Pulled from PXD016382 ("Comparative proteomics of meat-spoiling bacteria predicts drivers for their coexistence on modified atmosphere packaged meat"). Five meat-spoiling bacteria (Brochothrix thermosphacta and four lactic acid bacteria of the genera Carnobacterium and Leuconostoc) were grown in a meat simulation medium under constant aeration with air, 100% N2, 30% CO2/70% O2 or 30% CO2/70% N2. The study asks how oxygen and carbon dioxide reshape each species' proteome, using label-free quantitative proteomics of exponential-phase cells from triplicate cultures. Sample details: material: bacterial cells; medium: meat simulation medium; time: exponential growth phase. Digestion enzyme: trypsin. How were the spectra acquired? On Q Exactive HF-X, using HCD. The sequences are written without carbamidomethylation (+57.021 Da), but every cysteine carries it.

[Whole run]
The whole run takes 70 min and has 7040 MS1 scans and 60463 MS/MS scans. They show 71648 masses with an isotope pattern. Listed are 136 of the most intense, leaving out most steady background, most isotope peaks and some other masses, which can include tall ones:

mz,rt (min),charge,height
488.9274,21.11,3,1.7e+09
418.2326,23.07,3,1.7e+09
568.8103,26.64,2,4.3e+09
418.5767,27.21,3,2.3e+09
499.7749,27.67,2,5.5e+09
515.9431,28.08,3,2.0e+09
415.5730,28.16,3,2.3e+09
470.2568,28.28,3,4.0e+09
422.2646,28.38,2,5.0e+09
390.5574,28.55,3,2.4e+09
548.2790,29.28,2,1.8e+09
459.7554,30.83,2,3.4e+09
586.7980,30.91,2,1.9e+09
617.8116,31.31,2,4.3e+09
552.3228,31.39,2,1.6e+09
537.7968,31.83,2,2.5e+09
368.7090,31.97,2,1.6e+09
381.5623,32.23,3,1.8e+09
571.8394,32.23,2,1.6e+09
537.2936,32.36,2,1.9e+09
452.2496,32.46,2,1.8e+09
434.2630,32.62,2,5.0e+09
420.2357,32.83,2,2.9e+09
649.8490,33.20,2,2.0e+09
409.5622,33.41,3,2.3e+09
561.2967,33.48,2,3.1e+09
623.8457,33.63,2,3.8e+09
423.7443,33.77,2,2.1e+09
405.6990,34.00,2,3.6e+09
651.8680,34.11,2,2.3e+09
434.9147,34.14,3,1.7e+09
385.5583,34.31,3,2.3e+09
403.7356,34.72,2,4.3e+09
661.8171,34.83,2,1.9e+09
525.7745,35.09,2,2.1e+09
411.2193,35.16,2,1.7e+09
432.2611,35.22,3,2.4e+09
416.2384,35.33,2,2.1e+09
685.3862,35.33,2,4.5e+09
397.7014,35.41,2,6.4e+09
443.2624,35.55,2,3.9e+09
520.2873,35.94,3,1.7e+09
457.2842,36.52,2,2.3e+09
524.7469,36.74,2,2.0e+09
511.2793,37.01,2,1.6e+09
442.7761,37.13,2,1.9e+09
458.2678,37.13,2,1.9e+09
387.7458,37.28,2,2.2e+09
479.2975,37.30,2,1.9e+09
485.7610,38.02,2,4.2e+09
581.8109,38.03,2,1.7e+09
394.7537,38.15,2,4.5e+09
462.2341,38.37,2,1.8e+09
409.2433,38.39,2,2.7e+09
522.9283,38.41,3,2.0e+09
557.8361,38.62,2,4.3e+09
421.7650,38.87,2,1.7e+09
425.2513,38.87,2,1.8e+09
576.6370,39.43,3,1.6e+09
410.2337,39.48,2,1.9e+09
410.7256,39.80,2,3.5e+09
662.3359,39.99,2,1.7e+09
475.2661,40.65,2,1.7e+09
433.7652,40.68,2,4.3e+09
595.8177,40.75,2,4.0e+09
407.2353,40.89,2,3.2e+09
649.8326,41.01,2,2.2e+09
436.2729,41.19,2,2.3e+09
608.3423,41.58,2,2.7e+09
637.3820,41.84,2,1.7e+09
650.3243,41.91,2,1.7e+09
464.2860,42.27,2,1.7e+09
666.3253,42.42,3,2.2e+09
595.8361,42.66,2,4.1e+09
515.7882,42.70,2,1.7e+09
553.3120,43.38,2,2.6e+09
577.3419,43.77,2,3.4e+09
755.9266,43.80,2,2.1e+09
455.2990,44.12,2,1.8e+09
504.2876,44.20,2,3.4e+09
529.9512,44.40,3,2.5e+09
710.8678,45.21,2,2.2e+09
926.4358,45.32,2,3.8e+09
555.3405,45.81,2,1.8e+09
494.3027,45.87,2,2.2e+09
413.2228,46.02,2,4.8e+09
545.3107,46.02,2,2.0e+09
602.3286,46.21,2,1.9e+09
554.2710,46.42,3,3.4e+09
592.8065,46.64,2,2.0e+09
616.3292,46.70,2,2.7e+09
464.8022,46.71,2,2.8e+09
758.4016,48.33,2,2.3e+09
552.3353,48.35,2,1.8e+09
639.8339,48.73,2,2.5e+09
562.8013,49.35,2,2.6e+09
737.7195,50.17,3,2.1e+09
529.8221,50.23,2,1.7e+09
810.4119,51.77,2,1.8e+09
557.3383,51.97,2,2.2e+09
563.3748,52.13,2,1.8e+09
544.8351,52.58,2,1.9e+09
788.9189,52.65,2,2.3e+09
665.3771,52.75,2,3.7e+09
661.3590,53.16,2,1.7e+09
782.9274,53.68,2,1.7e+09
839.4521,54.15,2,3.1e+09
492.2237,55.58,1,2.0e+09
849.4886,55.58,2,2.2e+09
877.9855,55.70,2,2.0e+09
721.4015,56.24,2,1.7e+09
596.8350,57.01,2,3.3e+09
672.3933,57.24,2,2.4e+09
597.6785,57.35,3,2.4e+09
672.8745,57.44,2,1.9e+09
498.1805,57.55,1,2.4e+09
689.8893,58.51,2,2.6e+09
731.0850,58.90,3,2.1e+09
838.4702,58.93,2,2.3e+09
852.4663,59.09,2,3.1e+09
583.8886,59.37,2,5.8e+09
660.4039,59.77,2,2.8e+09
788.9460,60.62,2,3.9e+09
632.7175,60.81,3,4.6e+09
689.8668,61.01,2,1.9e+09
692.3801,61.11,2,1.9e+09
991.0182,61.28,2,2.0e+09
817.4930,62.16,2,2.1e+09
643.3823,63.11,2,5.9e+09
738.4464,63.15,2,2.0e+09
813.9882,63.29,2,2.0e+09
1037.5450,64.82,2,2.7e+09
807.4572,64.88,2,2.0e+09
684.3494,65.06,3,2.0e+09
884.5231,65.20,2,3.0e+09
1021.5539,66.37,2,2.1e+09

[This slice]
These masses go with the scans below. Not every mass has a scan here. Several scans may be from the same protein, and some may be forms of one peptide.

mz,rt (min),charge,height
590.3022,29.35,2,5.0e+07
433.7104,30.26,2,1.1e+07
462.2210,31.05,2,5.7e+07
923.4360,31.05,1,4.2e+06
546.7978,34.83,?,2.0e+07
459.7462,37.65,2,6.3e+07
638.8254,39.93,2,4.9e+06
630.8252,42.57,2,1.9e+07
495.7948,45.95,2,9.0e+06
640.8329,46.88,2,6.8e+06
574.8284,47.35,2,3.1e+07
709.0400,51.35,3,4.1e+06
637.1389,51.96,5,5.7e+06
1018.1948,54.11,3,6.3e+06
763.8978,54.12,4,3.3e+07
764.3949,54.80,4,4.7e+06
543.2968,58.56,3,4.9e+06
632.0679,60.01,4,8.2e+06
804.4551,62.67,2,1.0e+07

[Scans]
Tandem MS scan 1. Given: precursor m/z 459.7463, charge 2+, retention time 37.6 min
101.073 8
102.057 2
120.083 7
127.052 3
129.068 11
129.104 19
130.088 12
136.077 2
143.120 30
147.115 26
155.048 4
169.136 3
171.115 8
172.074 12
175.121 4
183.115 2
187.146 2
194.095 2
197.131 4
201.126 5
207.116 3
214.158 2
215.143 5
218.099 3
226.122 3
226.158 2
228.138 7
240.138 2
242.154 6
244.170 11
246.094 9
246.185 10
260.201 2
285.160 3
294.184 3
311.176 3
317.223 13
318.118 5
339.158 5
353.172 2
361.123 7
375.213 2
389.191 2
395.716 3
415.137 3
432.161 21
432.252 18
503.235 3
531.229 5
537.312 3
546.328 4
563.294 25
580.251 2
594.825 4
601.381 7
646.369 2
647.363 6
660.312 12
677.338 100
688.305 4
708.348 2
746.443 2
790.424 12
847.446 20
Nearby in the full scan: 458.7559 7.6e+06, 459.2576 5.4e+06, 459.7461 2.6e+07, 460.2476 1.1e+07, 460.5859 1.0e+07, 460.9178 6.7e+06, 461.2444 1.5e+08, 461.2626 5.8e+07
Explained peaks: {"y1 +K": 147.115, "y2 +V": 246.185, "y3 +A": 317.223, "y4 +D": 432.252, "y5 +M": 563.294, "y6 +N": 677.338, "y7 +I": 790.424, "y7++": 395.716, "y8 +G": 847.446, "b2 +AG": 129.068, "b3 +I": 242.154, "y1-H2O": 129.104, "y1-NH3": 130.088, "y6-NH3": 660.312, "a2": 101.073, "a3": 214.158, "internal GI-CO": 143.120, "internal GI": 171.115, "internal NM-CO": 218.099, "internal IN": 228.138, "internal NM": 246.094, "internal GIN": 285.160, "internal MDA": 318.118, "internal NMD": 361.123, "internal NMDA": 432.161}
Best match: AGINMDAVK
Assignment confidence: 99%
Source protein: UPF0210 protein BTBSAS_10170 (BTBSAS_10170, A0A1D2KX52)

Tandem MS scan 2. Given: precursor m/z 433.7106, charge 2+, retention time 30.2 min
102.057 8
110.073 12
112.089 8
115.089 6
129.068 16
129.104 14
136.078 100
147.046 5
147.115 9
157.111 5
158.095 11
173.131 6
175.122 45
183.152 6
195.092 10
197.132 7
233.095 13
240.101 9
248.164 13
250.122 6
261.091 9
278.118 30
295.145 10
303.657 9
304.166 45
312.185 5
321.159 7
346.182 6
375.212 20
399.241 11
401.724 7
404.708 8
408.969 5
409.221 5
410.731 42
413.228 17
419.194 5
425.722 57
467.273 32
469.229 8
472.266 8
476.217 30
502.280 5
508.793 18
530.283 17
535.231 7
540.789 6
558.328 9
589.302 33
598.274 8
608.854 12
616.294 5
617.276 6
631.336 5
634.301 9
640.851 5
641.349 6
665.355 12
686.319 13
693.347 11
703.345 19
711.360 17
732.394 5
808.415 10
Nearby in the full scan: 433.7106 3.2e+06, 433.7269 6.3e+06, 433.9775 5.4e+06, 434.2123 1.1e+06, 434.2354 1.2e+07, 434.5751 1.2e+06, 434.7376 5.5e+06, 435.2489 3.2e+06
Explained peaks: {"y1 +R": 175.122, "y2 +E": 304.166, "y3 +D": 419.194, "y4 +G": 476.217, "y5 +I": 589.302, "y6 +N": 703.345, "b2 +YN": 278.118, "y1-H2O": 157.111, "y1-NH3": 158.095, "y6-NH3": 686.319, "b2-NH3": 261.091, "a2": 250.122, "immonium E": 102.057, "immonium R-NH3": 112.089, "immonium Y": 136.078}
Best match: YNIGDER
Assignment confidence: 99%
Source protein: UPF0210 protein BTBSAS_10170 (BTBSAS_10170, A0A1D2KX52)

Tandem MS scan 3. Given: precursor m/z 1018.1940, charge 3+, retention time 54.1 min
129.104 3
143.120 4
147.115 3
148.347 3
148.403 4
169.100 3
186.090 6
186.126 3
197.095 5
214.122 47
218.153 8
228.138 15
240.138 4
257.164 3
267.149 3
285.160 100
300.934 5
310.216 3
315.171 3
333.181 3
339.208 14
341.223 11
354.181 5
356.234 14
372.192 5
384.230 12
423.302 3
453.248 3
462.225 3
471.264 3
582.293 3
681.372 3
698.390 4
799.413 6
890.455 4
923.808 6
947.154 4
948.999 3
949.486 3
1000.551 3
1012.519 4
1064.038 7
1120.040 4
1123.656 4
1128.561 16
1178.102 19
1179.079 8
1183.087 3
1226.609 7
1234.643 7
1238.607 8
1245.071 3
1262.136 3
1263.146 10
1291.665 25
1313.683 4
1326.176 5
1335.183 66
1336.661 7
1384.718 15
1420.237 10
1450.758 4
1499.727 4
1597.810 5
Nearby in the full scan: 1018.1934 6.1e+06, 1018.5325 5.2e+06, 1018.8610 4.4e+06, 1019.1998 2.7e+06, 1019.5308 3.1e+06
Explained peaks: {"y1 +K": 147.115, "y2 +A": 218.153, "y3 +D": 333.181, "y4 +E": 462.225, "y11": 1313.683, "y13 +HF": 1597.810, "y13++": 799.413, "y16++ +ALD": 948.999, "y18++ +TE": 1064.038, "y19++ +E": 1128.561, "y20++ +V": 1178.102, "y21++ +L": 1234.643, "y22++ +G": 1263.146, "y23++ +G": 1291.665, "y24++ +S": 1335.183, "y25++ +V": 1384.718, "y26++ +A": 1420.237, "y26+++": 947.154, "b2 +VN": 214.122, "b3 +A": 285.160, "b4 +V": 384.230, "b5 +S": 471.264, "b8 +GGL": 698.390, "b22++": 1183.087, "y1-H2O": 129.104, "y3-H2O": 315.171, "y19-NH3++": 1120.040, "y24-H2O++": 1326.176, "b2-NH3": 197.095, "b3-H2O": 267.149, "b5-H2O": 453.248, "b8-NH3": 681.372, "a2": 186.126, "a3": 257.164, "a4": 356.234, "p-NH3+++": 1012.519, "internal NA": 186.090, "internal GGL": 228.138, "internal NAVS": 372.192}
Best match: VNAVSGGLVETEALDHFPNREELLEDAK
Assignment confidence: 99%
Source protein: Enoyl-[acyl-carrier-protein] reductase FabL (CNY62_10305, A0A1D2KIT2)

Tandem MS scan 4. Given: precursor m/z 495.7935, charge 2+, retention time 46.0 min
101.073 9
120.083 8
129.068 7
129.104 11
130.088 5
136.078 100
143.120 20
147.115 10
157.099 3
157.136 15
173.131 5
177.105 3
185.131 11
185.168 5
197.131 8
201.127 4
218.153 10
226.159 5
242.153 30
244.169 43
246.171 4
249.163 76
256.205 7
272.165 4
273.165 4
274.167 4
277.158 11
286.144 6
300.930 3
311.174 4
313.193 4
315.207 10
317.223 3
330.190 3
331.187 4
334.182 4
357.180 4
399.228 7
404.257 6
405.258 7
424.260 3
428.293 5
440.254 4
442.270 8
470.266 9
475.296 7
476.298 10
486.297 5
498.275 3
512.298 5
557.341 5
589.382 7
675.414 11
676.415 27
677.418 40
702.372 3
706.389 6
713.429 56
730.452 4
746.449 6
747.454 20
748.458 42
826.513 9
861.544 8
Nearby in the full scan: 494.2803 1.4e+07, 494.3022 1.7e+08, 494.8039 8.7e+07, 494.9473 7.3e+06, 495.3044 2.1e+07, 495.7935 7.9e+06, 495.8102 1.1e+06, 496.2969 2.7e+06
Explained peaks: {"y1 +K": 147.115, "y2 +P": 244.169, "y3 +A": 315.207, "y4 +L": 428.293, "y5 +E": 557.341, "y7 +GV": 713.429, "y8 +L": 826.513, "b2 +YL": 277.158, "b3 +G": 334.182, "y1-H2O": 129.104, "y1-NH3": 130.088, "y2-H2O": 226.159, "a2": 249.163, "internal GV": 157.099, "internal LA-CO": 157.136, "internal LA": 185.131, "internal GVE": 286.144, "internal LGVE": 399.228, "immonium Y": 136.078}
Best match: YLGVELAPK picked at isotope +1
Assignment confidence: 99%
Source protein: Enoyl-[acyl-carrier-protein] reductase FabL (CNY62_10305, A0A1D2KIT2)

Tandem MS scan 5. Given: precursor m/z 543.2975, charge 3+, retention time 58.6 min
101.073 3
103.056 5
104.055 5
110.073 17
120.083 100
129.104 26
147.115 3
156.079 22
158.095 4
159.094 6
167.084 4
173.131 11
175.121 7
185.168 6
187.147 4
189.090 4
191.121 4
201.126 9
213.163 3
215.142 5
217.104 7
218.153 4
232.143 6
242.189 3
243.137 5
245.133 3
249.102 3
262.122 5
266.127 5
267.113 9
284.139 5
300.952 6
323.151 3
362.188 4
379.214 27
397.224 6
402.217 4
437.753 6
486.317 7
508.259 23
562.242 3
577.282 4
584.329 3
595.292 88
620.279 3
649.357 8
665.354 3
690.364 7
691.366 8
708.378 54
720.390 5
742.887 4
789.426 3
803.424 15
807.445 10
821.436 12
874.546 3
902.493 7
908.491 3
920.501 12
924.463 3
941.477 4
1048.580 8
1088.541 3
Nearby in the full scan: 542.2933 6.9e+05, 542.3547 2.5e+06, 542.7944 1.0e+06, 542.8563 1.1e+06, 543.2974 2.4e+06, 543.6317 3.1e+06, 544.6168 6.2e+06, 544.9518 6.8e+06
Explained peaks: {"y1 +R": 175.121, "y2 +G": 232.143, "y3 +F": 379.214, "y4 +E": 508.259, "y5 +S": 595.292, "y6 +L": 708.378, "y7 +V": 807.445, "y8 +T": 908.491, "b2 +IK": 242.189, "b6": 720.390, "b7 +T": 821.436, "b8 +V": 920.501, "y1-NH3": 158.095, "y3-NH3": 362.188, "y5-H2O": 577.282, "y6-H2O": 690.364, "b7-H2O": 803.424, "b7-H2O++": 402.217, "b8-H2O": 902.493, "internal TV-CO": 173.131, "internal VL-CO": 185.168, "internal TV": 201.126, "internal VL": 213.163, "immonium M": 104.055, "immonium F": 120.083}
Best match: IKEMFATVLSEFGR
Assignment confidence: 98%
Source protein: Enoyl-[acyl-carrier-protein] reductase FabL (CNY62_10305, A0A1D2KIT2)

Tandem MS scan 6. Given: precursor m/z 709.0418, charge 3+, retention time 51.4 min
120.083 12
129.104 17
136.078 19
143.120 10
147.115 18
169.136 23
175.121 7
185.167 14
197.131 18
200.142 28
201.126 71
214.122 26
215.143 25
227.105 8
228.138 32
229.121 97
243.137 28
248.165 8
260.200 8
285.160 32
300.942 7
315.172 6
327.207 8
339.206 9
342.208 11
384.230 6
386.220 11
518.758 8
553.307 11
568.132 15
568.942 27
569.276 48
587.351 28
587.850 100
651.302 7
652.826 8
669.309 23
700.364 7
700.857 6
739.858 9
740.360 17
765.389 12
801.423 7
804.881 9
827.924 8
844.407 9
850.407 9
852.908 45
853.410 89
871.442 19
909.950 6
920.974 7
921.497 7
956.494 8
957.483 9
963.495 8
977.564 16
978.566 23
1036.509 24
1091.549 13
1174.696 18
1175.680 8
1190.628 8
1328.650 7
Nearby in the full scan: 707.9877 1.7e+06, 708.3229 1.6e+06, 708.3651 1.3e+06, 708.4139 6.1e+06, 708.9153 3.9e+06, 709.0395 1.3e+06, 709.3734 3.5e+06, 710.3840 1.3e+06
Against scan 3, this peptide measures about 927.46 Da lighter. The peaks in common include scan 3's b2, b3 and b4. Moved by the same mass, divided by the ion's charge: that scan's y11 to 386.220 (y3 here), y23++ to 827.924 (y15++ here), y24++ to 871.442 (y16++ here), y25++ to 920.974 (y17++ here), y26++ to 956.494 (y18++ here).
Explained peaks: {"y1 +R": 175.121, "y3 +PN": 386.220, "y11": 1328.650, "y15++": 827.924, "y16++ +S": 871.442, "y17++ +V": 920.974, "y18++ +A": 956.494, "b2 +VN": 214.122, "b3 +A": 285.160, "b4 +V": 384.230, "immonium F": 120.083}
Best match: VNAVSGGLVETEALDHFPNR
Assignment confidence: 90%
Source protein: Enoyl-[acyl-carrier-protein] reductase FabL (CNY62_10305, A0A1D2KIT2)

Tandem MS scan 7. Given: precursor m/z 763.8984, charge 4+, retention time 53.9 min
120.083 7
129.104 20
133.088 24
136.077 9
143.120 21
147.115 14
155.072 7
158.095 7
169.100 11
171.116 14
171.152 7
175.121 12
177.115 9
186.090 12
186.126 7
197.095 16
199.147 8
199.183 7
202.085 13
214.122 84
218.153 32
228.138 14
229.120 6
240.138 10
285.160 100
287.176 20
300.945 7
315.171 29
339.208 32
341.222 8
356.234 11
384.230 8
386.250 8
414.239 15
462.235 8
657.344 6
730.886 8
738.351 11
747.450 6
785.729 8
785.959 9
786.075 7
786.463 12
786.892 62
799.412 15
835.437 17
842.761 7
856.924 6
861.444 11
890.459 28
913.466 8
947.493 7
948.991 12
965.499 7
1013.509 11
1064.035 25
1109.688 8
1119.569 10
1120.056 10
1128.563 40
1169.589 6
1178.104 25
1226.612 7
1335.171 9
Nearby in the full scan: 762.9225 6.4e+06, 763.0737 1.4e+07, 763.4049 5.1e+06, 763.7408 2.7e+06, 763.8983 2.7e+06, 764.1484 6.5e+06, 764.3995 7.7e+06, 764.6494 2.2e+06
Same neutral mass as scan 3, at another charge and at about the same time. Shared peaks include scan 3's y1, y2, y13++, y16++, y18++, y19++, y20++ and y24++.
Explained peaks: {"y1 +K": 147.115, "y2 +A": 218.153, "y11++": 657.344, "y12++ +F": 730.886, "y13++ +H": 799.412, "y14++ +D": 856.924, "y15++ +L": 913.466, "y16++ +A": 948.991, "y17++ +E": 1013.509, "y18++ +T": 1064.035, "y19++ +E": 1128.563, "y20++ +V": 1178.104, "y20+++": 785.729, "y23+++ +GGL": 861.444, "y24++ +S": 1335.171, "y24+++": 890.459, "b2 +VN": 214.122, "b3 +A": 285.160, "b4 +V": 384.230, "y1-H2O": 129.104, "y3-H2O": 315.171, "y19-H2O++": 1119.569, "y19-NH3++": 1120.056, "y20-NH3++": 1169.589, "b2-NH3": 197.095, "a2": 186.126, "a4": 356.234, "internal AV-CO": 143.120, "internal NA-CO": 158.095, "internal AV": 171.116, "internal NA": 186.090, "internal SGG": 202.085, "internal GGL": 228.138, "internal VE": 229.120, "immonium F": 120.083}
Best match: VNAVSGGLVETEALDHFPNREELLEDAK
Assignment confidence: 99%
Source protein: Enoyl-[acyl-carrier-protein] reductase FabL (CNY62_10305, A0A1D2KIT2)

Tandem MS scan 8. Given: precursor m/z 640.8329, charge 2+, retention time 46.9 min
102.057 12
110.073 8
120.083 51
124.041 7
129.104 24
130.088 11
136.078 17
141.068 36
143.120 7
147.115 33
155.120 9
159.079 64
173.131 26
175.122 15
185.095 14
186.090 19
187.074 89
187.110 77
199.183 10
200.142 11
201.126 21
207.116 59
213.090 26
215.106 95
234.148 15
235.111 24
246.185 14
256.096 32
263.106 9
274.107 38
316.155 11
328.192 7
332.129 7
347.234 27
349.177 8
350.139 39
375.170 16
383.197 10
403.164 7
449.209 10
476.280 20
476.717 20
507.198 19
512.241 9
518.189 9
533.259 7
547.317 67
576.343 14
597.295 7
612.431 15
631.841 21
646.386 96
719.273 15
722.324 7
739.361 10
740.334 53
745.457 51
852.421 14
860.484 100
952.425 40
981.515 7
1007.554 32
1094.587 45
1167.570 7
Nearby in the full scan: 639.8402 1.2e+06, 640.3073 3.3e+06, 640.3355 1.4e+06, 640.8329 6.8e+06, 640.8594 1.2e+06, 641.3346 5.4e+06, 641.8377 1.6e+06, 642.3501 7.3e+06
Explained peaks: {"y1 +K": 147.115, "y2 +V": 246.185, "y3 +T": 347.234, "y4 +E": 476.280, "y5 +A": 547.317, "y6 +V": 646.386, "y7 +V": 745.457, "y8 +D": 860.484, "y9 +F": 1007.554, "y10 +S": 1094.587, "b2 +GE": 187.074, "b3 +S": 274.107, "y1-H2O": 129.104, "y1-NH3": 130.088, "b3-H2O": 256.096, "b4-H2O": 403.164, "a2": 159.079, "internal TV-CO": 173.131, "internal DV-CO": 187.110, "internal TV": 201.126, "internal SF-CO": 207.116, "internal DV": 215.106, "internal SF": 235.111, "internal FD": 263.106, "internal SFD-H2O": 332.129, "internal SFD": 350.139, "internal SFDV": 449.209, "immonium E": 102.057, "immonium F": 120.083}
Best match: GESFDVVAETVK
Assignment confidence: 99%
Source protein: UPF0210 protein BTBSAS_10170 (BTBSAS_10170, A0A1D2KX52)

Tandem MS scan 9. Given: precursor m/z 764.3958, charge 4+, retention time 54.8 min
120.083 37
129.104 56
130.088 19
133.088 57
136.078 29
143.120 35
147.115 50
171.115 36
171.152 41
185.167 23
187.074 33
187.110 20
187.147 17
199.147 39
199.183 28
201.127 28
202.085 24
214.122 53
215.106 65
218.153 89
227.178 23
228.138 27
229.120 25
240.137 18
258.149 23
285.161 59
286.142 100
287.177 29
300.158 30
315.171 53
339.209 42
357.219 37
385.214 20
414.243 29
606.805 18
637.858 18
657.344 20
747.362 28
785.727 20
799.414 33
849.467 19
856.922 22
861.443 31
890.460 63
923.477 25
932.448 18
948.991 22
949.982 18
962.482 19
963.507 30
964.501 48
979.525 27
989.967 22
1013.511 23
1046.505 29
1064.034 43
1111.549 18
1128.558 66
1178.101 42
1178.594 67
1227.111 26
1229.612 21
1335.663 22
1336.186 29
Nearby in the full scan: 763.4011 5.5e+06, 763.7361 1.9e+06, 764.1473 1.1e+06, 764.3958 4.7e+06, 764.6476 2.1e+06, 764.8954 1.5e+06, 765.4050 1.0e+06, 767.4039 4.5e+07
Explained peaks: {"y1 +K": 147.115, "y2 +A": 218.153, "y11++": 657.344, "y13++ +HF": 799.414, "y14++ +D": 856.922, "y16++ +AL": 948.991, "y17++ +E": 1013.511, "y18++ +T": 1064.034, "y19++ +E": 1128.558, "y20++ +V": 1178.101, "y20+++": 785.727, "y23+++ +GGL": 861.443, "y24+++ +S": 890.460, "y25+++ +V": 923.477, "b2 +VN(+0.98)": 215.106, "b3 +A": 286.142, "b4 +V": 385.214, "y1-H2O": 129.104, "y1-NH3": 130.088, "y2-NH3": 201.127, "y3-H2O": 315.171, "a2": 187.110, "a3": 258.149, "a4": 357.219, "internal SGG": 202.085, "internal GGL": 228.138, "internal ALD": 300.158, "immonium F": 120.083, "y20++ isotope": 1178.594}
Best match: VN(+0.98)AVSGGLVETEALDHFPNREELLEDAK picked at isotope +1
Assignment confidence: 85%
Next best: VNAVSGGLVETEALDHFPNREELLEDAK picked at isotope +2 - 5%
Source protein: Enoyl-[acyl-carrier-protein] reductase FabL (CNY62_10305, A0A1D2KIT2)

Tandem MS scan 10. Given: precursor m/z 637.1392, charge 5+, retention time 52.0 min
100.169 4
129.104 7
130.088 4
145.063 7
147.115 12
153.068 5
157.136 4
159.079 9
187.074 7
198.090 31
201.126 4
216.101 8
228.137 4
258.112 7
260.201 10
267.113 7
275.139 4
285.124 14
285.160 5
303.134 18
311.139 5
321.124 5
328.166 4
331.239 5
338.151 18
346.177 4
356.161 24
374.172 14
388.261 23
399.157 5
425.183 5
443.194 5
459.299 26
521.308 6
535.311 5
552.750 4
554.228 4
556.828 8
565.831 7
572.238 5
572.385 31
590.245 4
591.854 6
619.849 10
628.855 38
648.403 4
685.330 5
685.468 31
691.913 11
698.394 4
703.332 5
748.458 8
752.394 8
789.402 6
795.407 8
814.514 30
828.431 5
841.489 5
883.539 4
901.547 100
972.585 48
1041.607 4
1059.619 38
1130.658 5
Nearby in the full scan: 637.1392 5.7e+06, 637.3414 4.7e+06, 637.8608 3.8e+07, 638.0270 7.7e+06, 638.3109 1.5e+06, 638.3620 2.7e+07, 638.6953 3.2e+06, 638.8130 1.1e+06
Explained peaks: {"y1 +K": 147.115, "y19+++": 752.394, "y20+++ +E": 795.407, "y21+++ +V": 828.431, "b3 +VNA": 285.160, "b8": 698.394, "y1-H2O": 129.104, "y1-NH3": 130.088}
Best match: VNAVSGGLVETEALDHFPNREELLEDAKK picked at isotope +1
Assignment confidence: 50%
Source protein: Enoyl-[acyl-carrier-protein] reductase FabL (CNY62_10305, A0A1D2KIT2), if the peptide is right

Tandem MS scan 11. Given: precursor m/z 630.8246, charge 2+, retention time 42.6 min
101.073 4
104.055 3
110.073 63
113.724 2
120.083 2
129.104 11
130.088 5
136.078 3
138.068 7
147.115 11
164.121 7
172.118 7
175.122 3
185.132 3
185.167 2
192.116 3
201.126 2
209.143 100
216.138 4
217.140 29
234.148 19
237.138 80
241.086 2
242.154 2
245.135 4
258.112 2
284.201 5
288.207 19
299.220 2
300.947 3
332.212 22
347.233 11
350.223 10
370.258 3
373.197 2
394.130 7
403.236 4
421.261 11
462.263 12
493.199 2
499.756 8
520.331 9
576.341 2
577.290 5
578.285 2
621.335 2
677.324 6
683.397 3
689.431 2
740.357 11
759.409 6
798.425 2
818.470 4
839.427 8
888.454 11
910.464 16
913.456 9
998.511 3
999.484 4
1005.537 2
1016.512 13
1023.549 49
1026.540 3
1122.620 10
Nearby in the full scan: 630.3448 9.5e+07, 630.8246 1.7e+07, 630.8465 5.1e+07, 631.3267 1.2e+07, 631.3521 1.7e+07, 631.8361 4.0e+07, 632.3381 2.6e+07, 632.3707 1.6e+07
Explained peaks: {"y1 +R": 175.122, "y2 +I": 288.207, "y3 +D": 403.236, "y6 +ENL": 759.409, "y7 +E": 888.454, "y8 +Q": 1016.512, "b2 +MI": 245.135, "b3 +Q": 373.197, "y8-H2O": 998.511, "y8-NH3": 999.484, "y8-H2O++": 499.756, "a2": 217.140, "immonium Q": 101.073, "immonium M": 104.055}
Best match: MIQEENLDIR
Assignment confidence: 99%
Source protein: UPF0210 protein BTBSAS_10170 (BTBSAS_10170, A0A1D2KX52)
Likely interfering peptide: HVLAVYDDLSK/2 at m/z 630.34, with y1 147.115, y2 234.148, b2 237.138, y3 347.233, b3 350.223, b4 421.261, y4 462.263, b5 520.331, y5 577.290, b6 683.397, y6 740.357, b7 798.425, y7 839.427, y8 910.464, b8 913.456, y9 1023.549, b9 1026.540, y10 1122.620

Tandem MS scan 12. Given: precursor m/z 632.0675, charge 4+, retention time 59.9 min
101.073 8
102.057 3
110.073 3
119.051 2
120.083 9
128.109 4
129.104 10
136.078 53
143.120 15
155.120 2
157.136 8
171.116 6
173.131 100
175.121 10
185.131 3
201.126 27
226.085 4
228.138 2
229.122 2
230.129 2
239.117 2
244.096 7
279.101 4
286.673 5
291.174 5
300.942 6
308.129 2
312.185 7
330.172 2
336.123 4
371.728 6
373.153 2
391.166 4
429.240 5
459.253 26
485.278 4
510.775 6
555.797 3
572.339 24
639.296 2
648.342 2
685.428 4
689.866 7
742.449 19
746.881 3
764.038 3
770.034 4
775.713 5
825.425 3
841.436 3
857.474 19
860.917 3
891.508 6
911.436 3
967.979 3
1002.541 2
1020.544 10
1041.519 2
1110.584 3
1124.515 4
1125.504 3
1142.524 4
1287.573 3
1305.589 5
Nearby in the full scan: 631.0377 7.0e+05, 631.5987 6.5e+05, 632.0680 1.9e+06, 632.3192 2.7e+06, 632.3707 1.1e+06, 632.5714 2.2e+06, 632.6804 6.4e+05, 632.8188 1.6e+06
Explained peaks: nothing assigned
Best match: no reliable match

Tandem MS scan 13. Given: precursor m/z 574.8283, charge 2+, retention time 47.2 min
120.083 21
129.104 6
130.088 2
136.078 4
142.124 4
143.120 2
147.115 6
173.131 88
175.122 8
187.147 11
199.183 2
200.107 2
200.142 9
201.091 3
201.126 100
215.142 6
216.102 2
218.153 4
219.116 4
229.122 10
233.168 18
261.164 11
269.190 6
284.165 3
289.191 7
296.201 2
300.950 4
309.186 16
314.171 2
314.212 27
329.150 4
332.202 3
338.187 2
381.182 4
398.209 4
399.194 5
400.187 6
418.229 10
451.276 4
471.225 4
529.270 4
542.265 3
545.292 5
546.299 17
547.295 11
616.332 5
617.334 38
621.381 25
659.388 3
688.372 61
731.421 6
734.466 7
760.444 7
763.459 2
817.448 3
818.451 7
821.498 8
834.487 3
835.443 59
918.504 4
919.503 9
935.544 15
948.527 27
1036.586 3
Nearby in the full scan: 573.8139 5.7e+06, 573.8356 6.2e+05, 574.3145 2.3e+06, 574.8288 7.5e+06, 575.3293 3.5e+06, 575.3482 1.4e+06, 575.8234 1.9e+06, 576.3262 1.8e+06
Explained peaks: {"y1 +K": 147.115, "y2 +A": 218.153, "y3 +A": 289.191, "y5 +QE": 546.299, "y6 +A": 617.334, "y7 +A": 688.372, "y8 +F": 835.443, "y9 +L": 948.527, "b2 +SL": 201.126, "b3 +L": 314.212, "b7": 731.421, "y1-H2O": 129.104, "y1-NH3": 130.088, "y2-H2O": 200.142, "y5-NH3": 529.270, "b3-H2O": 296.201, "a2": 173.131, "internal AQ": 200.107, "internal EA": 201.091, "internal FA": 219.116, "internal LF-CO": 233.168, "internal LF": 261.164, "internal AQE": 329.150, "internal LFA": 332.202, "internal AAQE": 400.187, "immonium F": 120.083}
Best match: SLLFAAQEAAK
Assignment confidence: 99%
Source protein: Enoyl-[acyl-carrier-protein] reductase FabL (CNY62_10305, A0A1D2KIT2)

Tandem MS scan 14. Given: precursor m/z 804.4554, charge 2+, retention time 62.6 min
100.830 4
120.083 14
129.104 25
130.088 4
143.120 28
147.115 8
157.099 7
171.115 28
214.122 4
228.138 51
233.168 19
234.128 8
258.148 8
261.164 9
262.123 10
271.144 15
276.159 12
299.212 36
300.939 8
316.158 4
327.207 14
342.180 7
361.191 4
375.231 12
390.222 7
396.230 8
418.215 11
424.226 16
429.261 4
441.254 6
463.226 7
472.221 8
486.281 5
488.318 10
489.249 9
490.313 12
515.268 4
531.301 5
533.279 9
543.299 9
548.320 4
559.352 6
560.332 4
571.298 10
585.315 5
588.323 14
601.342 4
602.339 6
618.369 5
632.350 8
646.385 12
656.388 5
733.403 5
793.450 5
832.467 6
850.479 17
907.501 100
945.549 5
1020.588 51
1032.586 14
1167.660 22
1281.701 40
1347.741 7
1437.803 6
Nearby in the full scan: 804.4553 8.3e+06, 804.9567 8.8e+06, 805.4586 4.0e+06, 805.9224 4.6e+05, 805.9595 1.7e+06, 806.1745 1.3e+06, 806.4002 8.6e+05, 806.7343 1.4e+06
Explained peaks: {"y1 +K": 147.115, "y2 +E": 276.159, "y3 +V": 375.231, "y4 +L": 488.318, "y5 +A": 559.352, "y6 +S": 646.385, "y7 +F": 793.450, "y8 +G": 850.479, "y9 +G": 907.501, "y10 +I": 1020.588, "y11 +F": 1167.660, "y12 +N": 1281.701, "y14 +GV": 1437.803, "b2 +AV": 171.115, "b3 +G": 228.138, "b4 +V": 327.207, "b5 +N": 441.254, "b6 +F": 588.323, "y1-H2O": 129.104, "y1-NH3": 130.088, "y2-H2O": 258.148, "y8-H2O": 832.467, "y12-H2O++": 632.350, "b5-NH3": 424.226, "b6-NH3": 571.298, "a2": 143.120, "a4": 299.212, "internal VG": 157.099, "internal VN": 214.122, "internal NF-CO": 234.128, "internal NF": 262.123, "internal GVN": 271.144, "internal VNF": 361.191, "internal GVNF": 418.215, "immonium F": 120.083}
Best match: AVGVNFIGGFSALVEK
Assignment confidence: 99%
Source protein: UPF0210 protein BTBSAS_10170 (BTBSAS_10170, A0A1D2KX52)
Likely interfering peptide: FLSDISLVDQPFVK/2 at m/z 804.45, with b2 261.164, b4 463.226, y4 490.313, y5 618.369, y6 733.403, y8 945.549, y9 1032.586, y12 1347.741

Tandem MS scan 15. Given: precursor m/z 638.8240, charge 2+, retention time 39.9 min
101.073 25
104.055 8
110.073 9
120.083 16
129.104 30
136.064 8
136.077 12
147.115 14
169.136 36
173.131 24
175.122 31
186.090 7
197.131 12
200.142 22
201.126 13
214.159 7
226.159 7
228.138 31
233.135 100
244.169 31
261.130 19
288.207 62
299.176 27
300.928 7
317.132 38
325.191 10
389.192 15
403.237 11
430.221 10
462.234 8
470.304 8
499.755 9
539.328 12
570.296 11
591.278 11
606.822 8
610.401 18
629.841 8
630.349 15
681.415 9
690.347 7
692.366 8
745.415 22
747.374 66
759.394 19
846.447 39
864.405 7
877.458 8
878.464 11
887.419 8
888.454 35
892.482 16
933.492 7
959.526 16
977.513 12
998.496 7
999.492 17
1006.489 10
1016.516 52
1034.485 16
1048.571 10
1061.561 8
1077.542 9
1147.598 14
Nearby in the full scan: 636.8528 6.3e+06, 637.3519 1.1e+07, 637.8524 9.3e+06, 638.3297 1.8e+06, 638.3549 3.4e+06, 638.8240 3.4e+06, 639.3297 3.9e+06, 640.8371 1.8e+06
Compared with scan 11, the neutral mass is about 16.00 Da heavier. Recurring here: that scan's y1, y2, y3, y7 and y8. Moved by the same mass: scan 11's b2 to 261.130, b3 to 389.192.
Explained peaks: {"y1 +R": 175.122, "y2 +I": 288.207, "y3 +D": 403.237, "y7": 888.454, "y8 +Q": 1016.516, "b2 +M(+15.99)I": 261.130, "b3 +Q": 389.192, "y8-H2O": 998.496, "y8-NH3": 999.492, "y8-H2O++": 499.755, "b2-CH4SO": 197.131, "b3-CH4SO": 325.191, "a2": 233.135, "p-CH4SO++": 606.822, "immonium Q": 101.073, "immonium M": 104.055}
Best match: M(+15.99)IQEENLDIR
Assignment confidence: 99%
Source protein: UPF0210 protein BTBSAS_10170 (BTBSAS_10170, A0A1D2KX52)
Likely interfering peptide: MGQLVGVEASER/2 at m/z 638.33, with b3 317.132, b4 430.221, y4 462.234, y5 591.278, y6 690.347, y7 747.374, y8 846.447, y9 959.526

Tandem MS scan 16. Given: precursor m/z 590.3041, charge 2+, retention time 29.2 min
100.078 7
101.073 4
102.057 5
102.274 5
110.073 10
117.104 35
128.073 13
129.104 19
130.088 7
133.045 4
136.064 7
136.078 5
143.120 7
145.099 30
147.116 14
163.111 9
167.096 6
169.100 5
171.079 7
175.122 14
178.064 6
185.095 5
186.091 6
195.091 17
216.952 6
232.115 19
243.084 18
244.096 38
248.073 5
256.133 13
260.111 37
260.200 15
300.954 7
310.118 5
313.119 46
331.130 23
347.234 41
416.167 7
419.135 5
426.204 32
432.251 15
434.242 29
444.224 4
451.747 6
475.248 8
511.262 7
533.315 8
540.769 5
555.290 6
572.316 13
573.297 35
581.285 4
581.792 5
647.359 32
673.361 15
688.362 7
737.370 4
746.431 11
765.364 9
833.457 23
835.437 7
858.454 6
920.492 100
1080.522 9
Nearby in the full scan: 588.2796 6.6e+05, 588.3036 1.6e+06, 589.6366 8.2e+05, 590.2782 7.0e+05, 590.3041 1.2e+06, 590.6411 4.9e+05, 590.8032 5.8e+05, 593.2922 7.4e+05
Explained peaks: {"y1 +R": 175.122, "y4 +GTT": 434.242, "y5 +V": 533.315, "y6 +N": 647.359, "y7 +V": 746.431, "y8 +S": 833.457, "y9 +S": 920.492, "y10 +C": 1080.522, "y10++": 540.769, "b2 +VC": 260.111, "y9-H2O++": 451.747, "b4-H2O": 416.167, "a2": 232.115, "p-NH3++": 581.792, "immonium C(cam)": 133.045}
Best match: VCSSVNVGTTR
Assignment confidence: 99%
Source protein: UPF0210 protein BTBSAS_10170 (BTBSAS_10170, A0A1D2KX52)

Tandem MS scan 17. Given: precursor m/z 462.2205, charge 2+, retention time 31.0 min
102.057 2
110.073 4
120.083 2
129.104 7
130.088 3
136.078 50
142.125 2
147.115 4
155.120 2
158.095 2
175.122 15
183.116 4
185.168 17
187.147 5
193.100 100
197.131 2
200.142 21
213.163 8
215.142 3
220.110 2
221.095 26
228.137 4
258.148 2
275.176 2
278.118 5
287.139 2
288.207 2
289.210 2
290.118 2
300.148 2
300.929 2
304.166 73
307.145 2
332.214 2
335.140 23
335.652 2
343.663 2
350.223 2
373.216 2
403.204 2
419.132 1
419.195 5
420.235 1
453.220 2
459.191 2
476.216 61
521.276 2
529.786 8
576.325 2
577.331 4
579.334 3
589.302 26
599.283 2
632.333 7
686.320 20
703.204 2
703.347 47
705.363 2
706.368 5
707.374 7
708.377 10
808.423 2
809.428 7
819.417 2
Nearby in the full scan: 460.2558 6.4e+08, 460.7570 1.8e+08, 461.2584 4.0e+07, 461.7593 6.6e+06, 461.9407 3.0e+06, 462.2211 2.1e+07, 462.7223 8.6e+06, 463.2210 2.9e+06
Against scan 2, the neutral mass is about 57.02 Da heavier. The peaks in common include that scan's y1, y2, y3, y4, y5 and y6. Moved by the same mass: scan 2's b2 to 335.140 (b3 here).
Explained peaks: {"y1 +R": 175.122, "y2 +E": 304.166, "y3 +D": 419.195, "y4 +G": 476.216, "y5 +I": 589.302, "y6 +N": 703.347, "b2 +GY": 221.095, "b3 +N": 335.140, "y1-NH3": 158.095, "y2-NH3": 287.139, "y4-NH3": 459.191, "y6-NH3": 686.320, "y6-NH3++": 343.663, "a2": 193.100, "a3": 307.145, "p-H2O++": 453.220, "internal NI-CO": 200.142, "internal NI": 228.137, "internal YN": 278.118, "immonium E": 102.057, "immonium Y": 136.078}
Best match: GYNIGDER
Assignment confidence: 99%
Source protein: UPF0210 protein BTBSAS_10170 (BTBSAS_10170, A0A1D2KX52)

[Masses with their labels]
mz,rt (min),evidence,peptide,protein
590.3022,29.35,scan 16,VCSSVNVGTTR,UPF0210 protein BTBSAS_10170 (A0A1D2KX52)
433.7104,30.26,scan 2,YNIGDER,UPF0210 protein BTBSAS_10170 (A0A1D2KX52)
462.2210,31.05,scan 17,GYNIGDER,UPF0210 protein BTBSAS_10170 (A0A1D2KX52)
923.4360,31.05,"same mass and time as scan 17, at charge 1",GYNIGDER,UPF0210 protein BTBSAS_10170 (A0A1D2KX52)
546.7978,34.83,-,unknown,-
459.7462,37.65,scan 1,AGINMDAVK,UPF0210 protein BTBSAS_10170 (A0A1D2KX52)
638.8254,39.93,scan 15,M(+15.99)IQEENLDIR,UPF0210 protein BTBSAS_10170 (A0A1D2KX52)
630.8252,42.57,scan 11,MIQEENLDIR,UPF0210 protein BTBSAS_10170 (A0A1D2KX52)
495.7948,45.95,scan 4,YLGVELAPK picked at isotope +1,Enoyl-[acyl-carrier-protein] reductase FabL (A0A1D2KIT2)
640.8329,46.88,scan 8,GESFDVVAETVK,UPF0210 protein BTBSAS_10170 (A0A1D2KX52)
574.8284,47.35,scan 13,SLLFAAQEAAK,Enoyl-[acyl-carrier-protein] reductase FabL (A0A1D2KIT2)
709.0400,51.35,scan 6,VNAVSGGLVETEALDHFPNR,Enoyl-[acyl-carrier-protein] reductase FabL (A0A1D2KIT2)
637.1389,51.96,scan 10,VNAVSGGLVETEALDHFPNREELLEDAKK picked at isotope +1 (uncertain),"Enoyl-[acyl-carrier-protein] reductase FabL (A0A1D2KIT2), if the peptide is right"
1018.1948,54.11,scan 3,VNAVSGGLVETEALDHFPNREELLEDAK,Enoyl-[acyl-carrier-protein] reductase FabL (A0A1D2KIT2)
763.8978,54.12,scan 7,VNAVSGGLVETEALDHFPNREELLEDAK,Enoyl-[acyl-carrier-protein] reductase FabL (A0A1D2KIT2)
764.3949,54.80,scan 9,VN(+0.98)AVSGGLVETEALDHFPNREELLEDAK picked at isotope +1,Enoyl-[acyl-carrier-protein] reductase FabL (A0A1D2KIT2)
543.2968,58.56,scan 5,IKEMFATVLSEFGR,Enoyl-[acyl-carrier-protein] reductase FabL (A0A1D2KIT2)
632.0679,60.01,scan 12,unknown,-
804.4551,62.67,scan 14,AVGVNFIGGFSALVEK,UPF0210 protein BTBSAS_10170 (A0A1D2KX52)

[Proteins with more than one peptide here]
- Scans 1, 2, 8, 11, 14, 15, 16 and 17: 7 peptides of UPF0210 protein BTBSAS_10170 (BTBSAS_10170, A0A1D2KX52). These scans cover residues 12-21, 105-128, 143-162 and 232-243 of its 451 residues.
- Scans 3, 4, 5, 6, 7, 9 and 13: 5 peptides of Enoyl-[acyl-carrier-protein] reductase FabL (CNY62_10305, A0A1D2KIT2). These scans cover residues 67-80, 114-124, 166-174 and 178-205 of its 250 residues. Scan 10 may belong here too.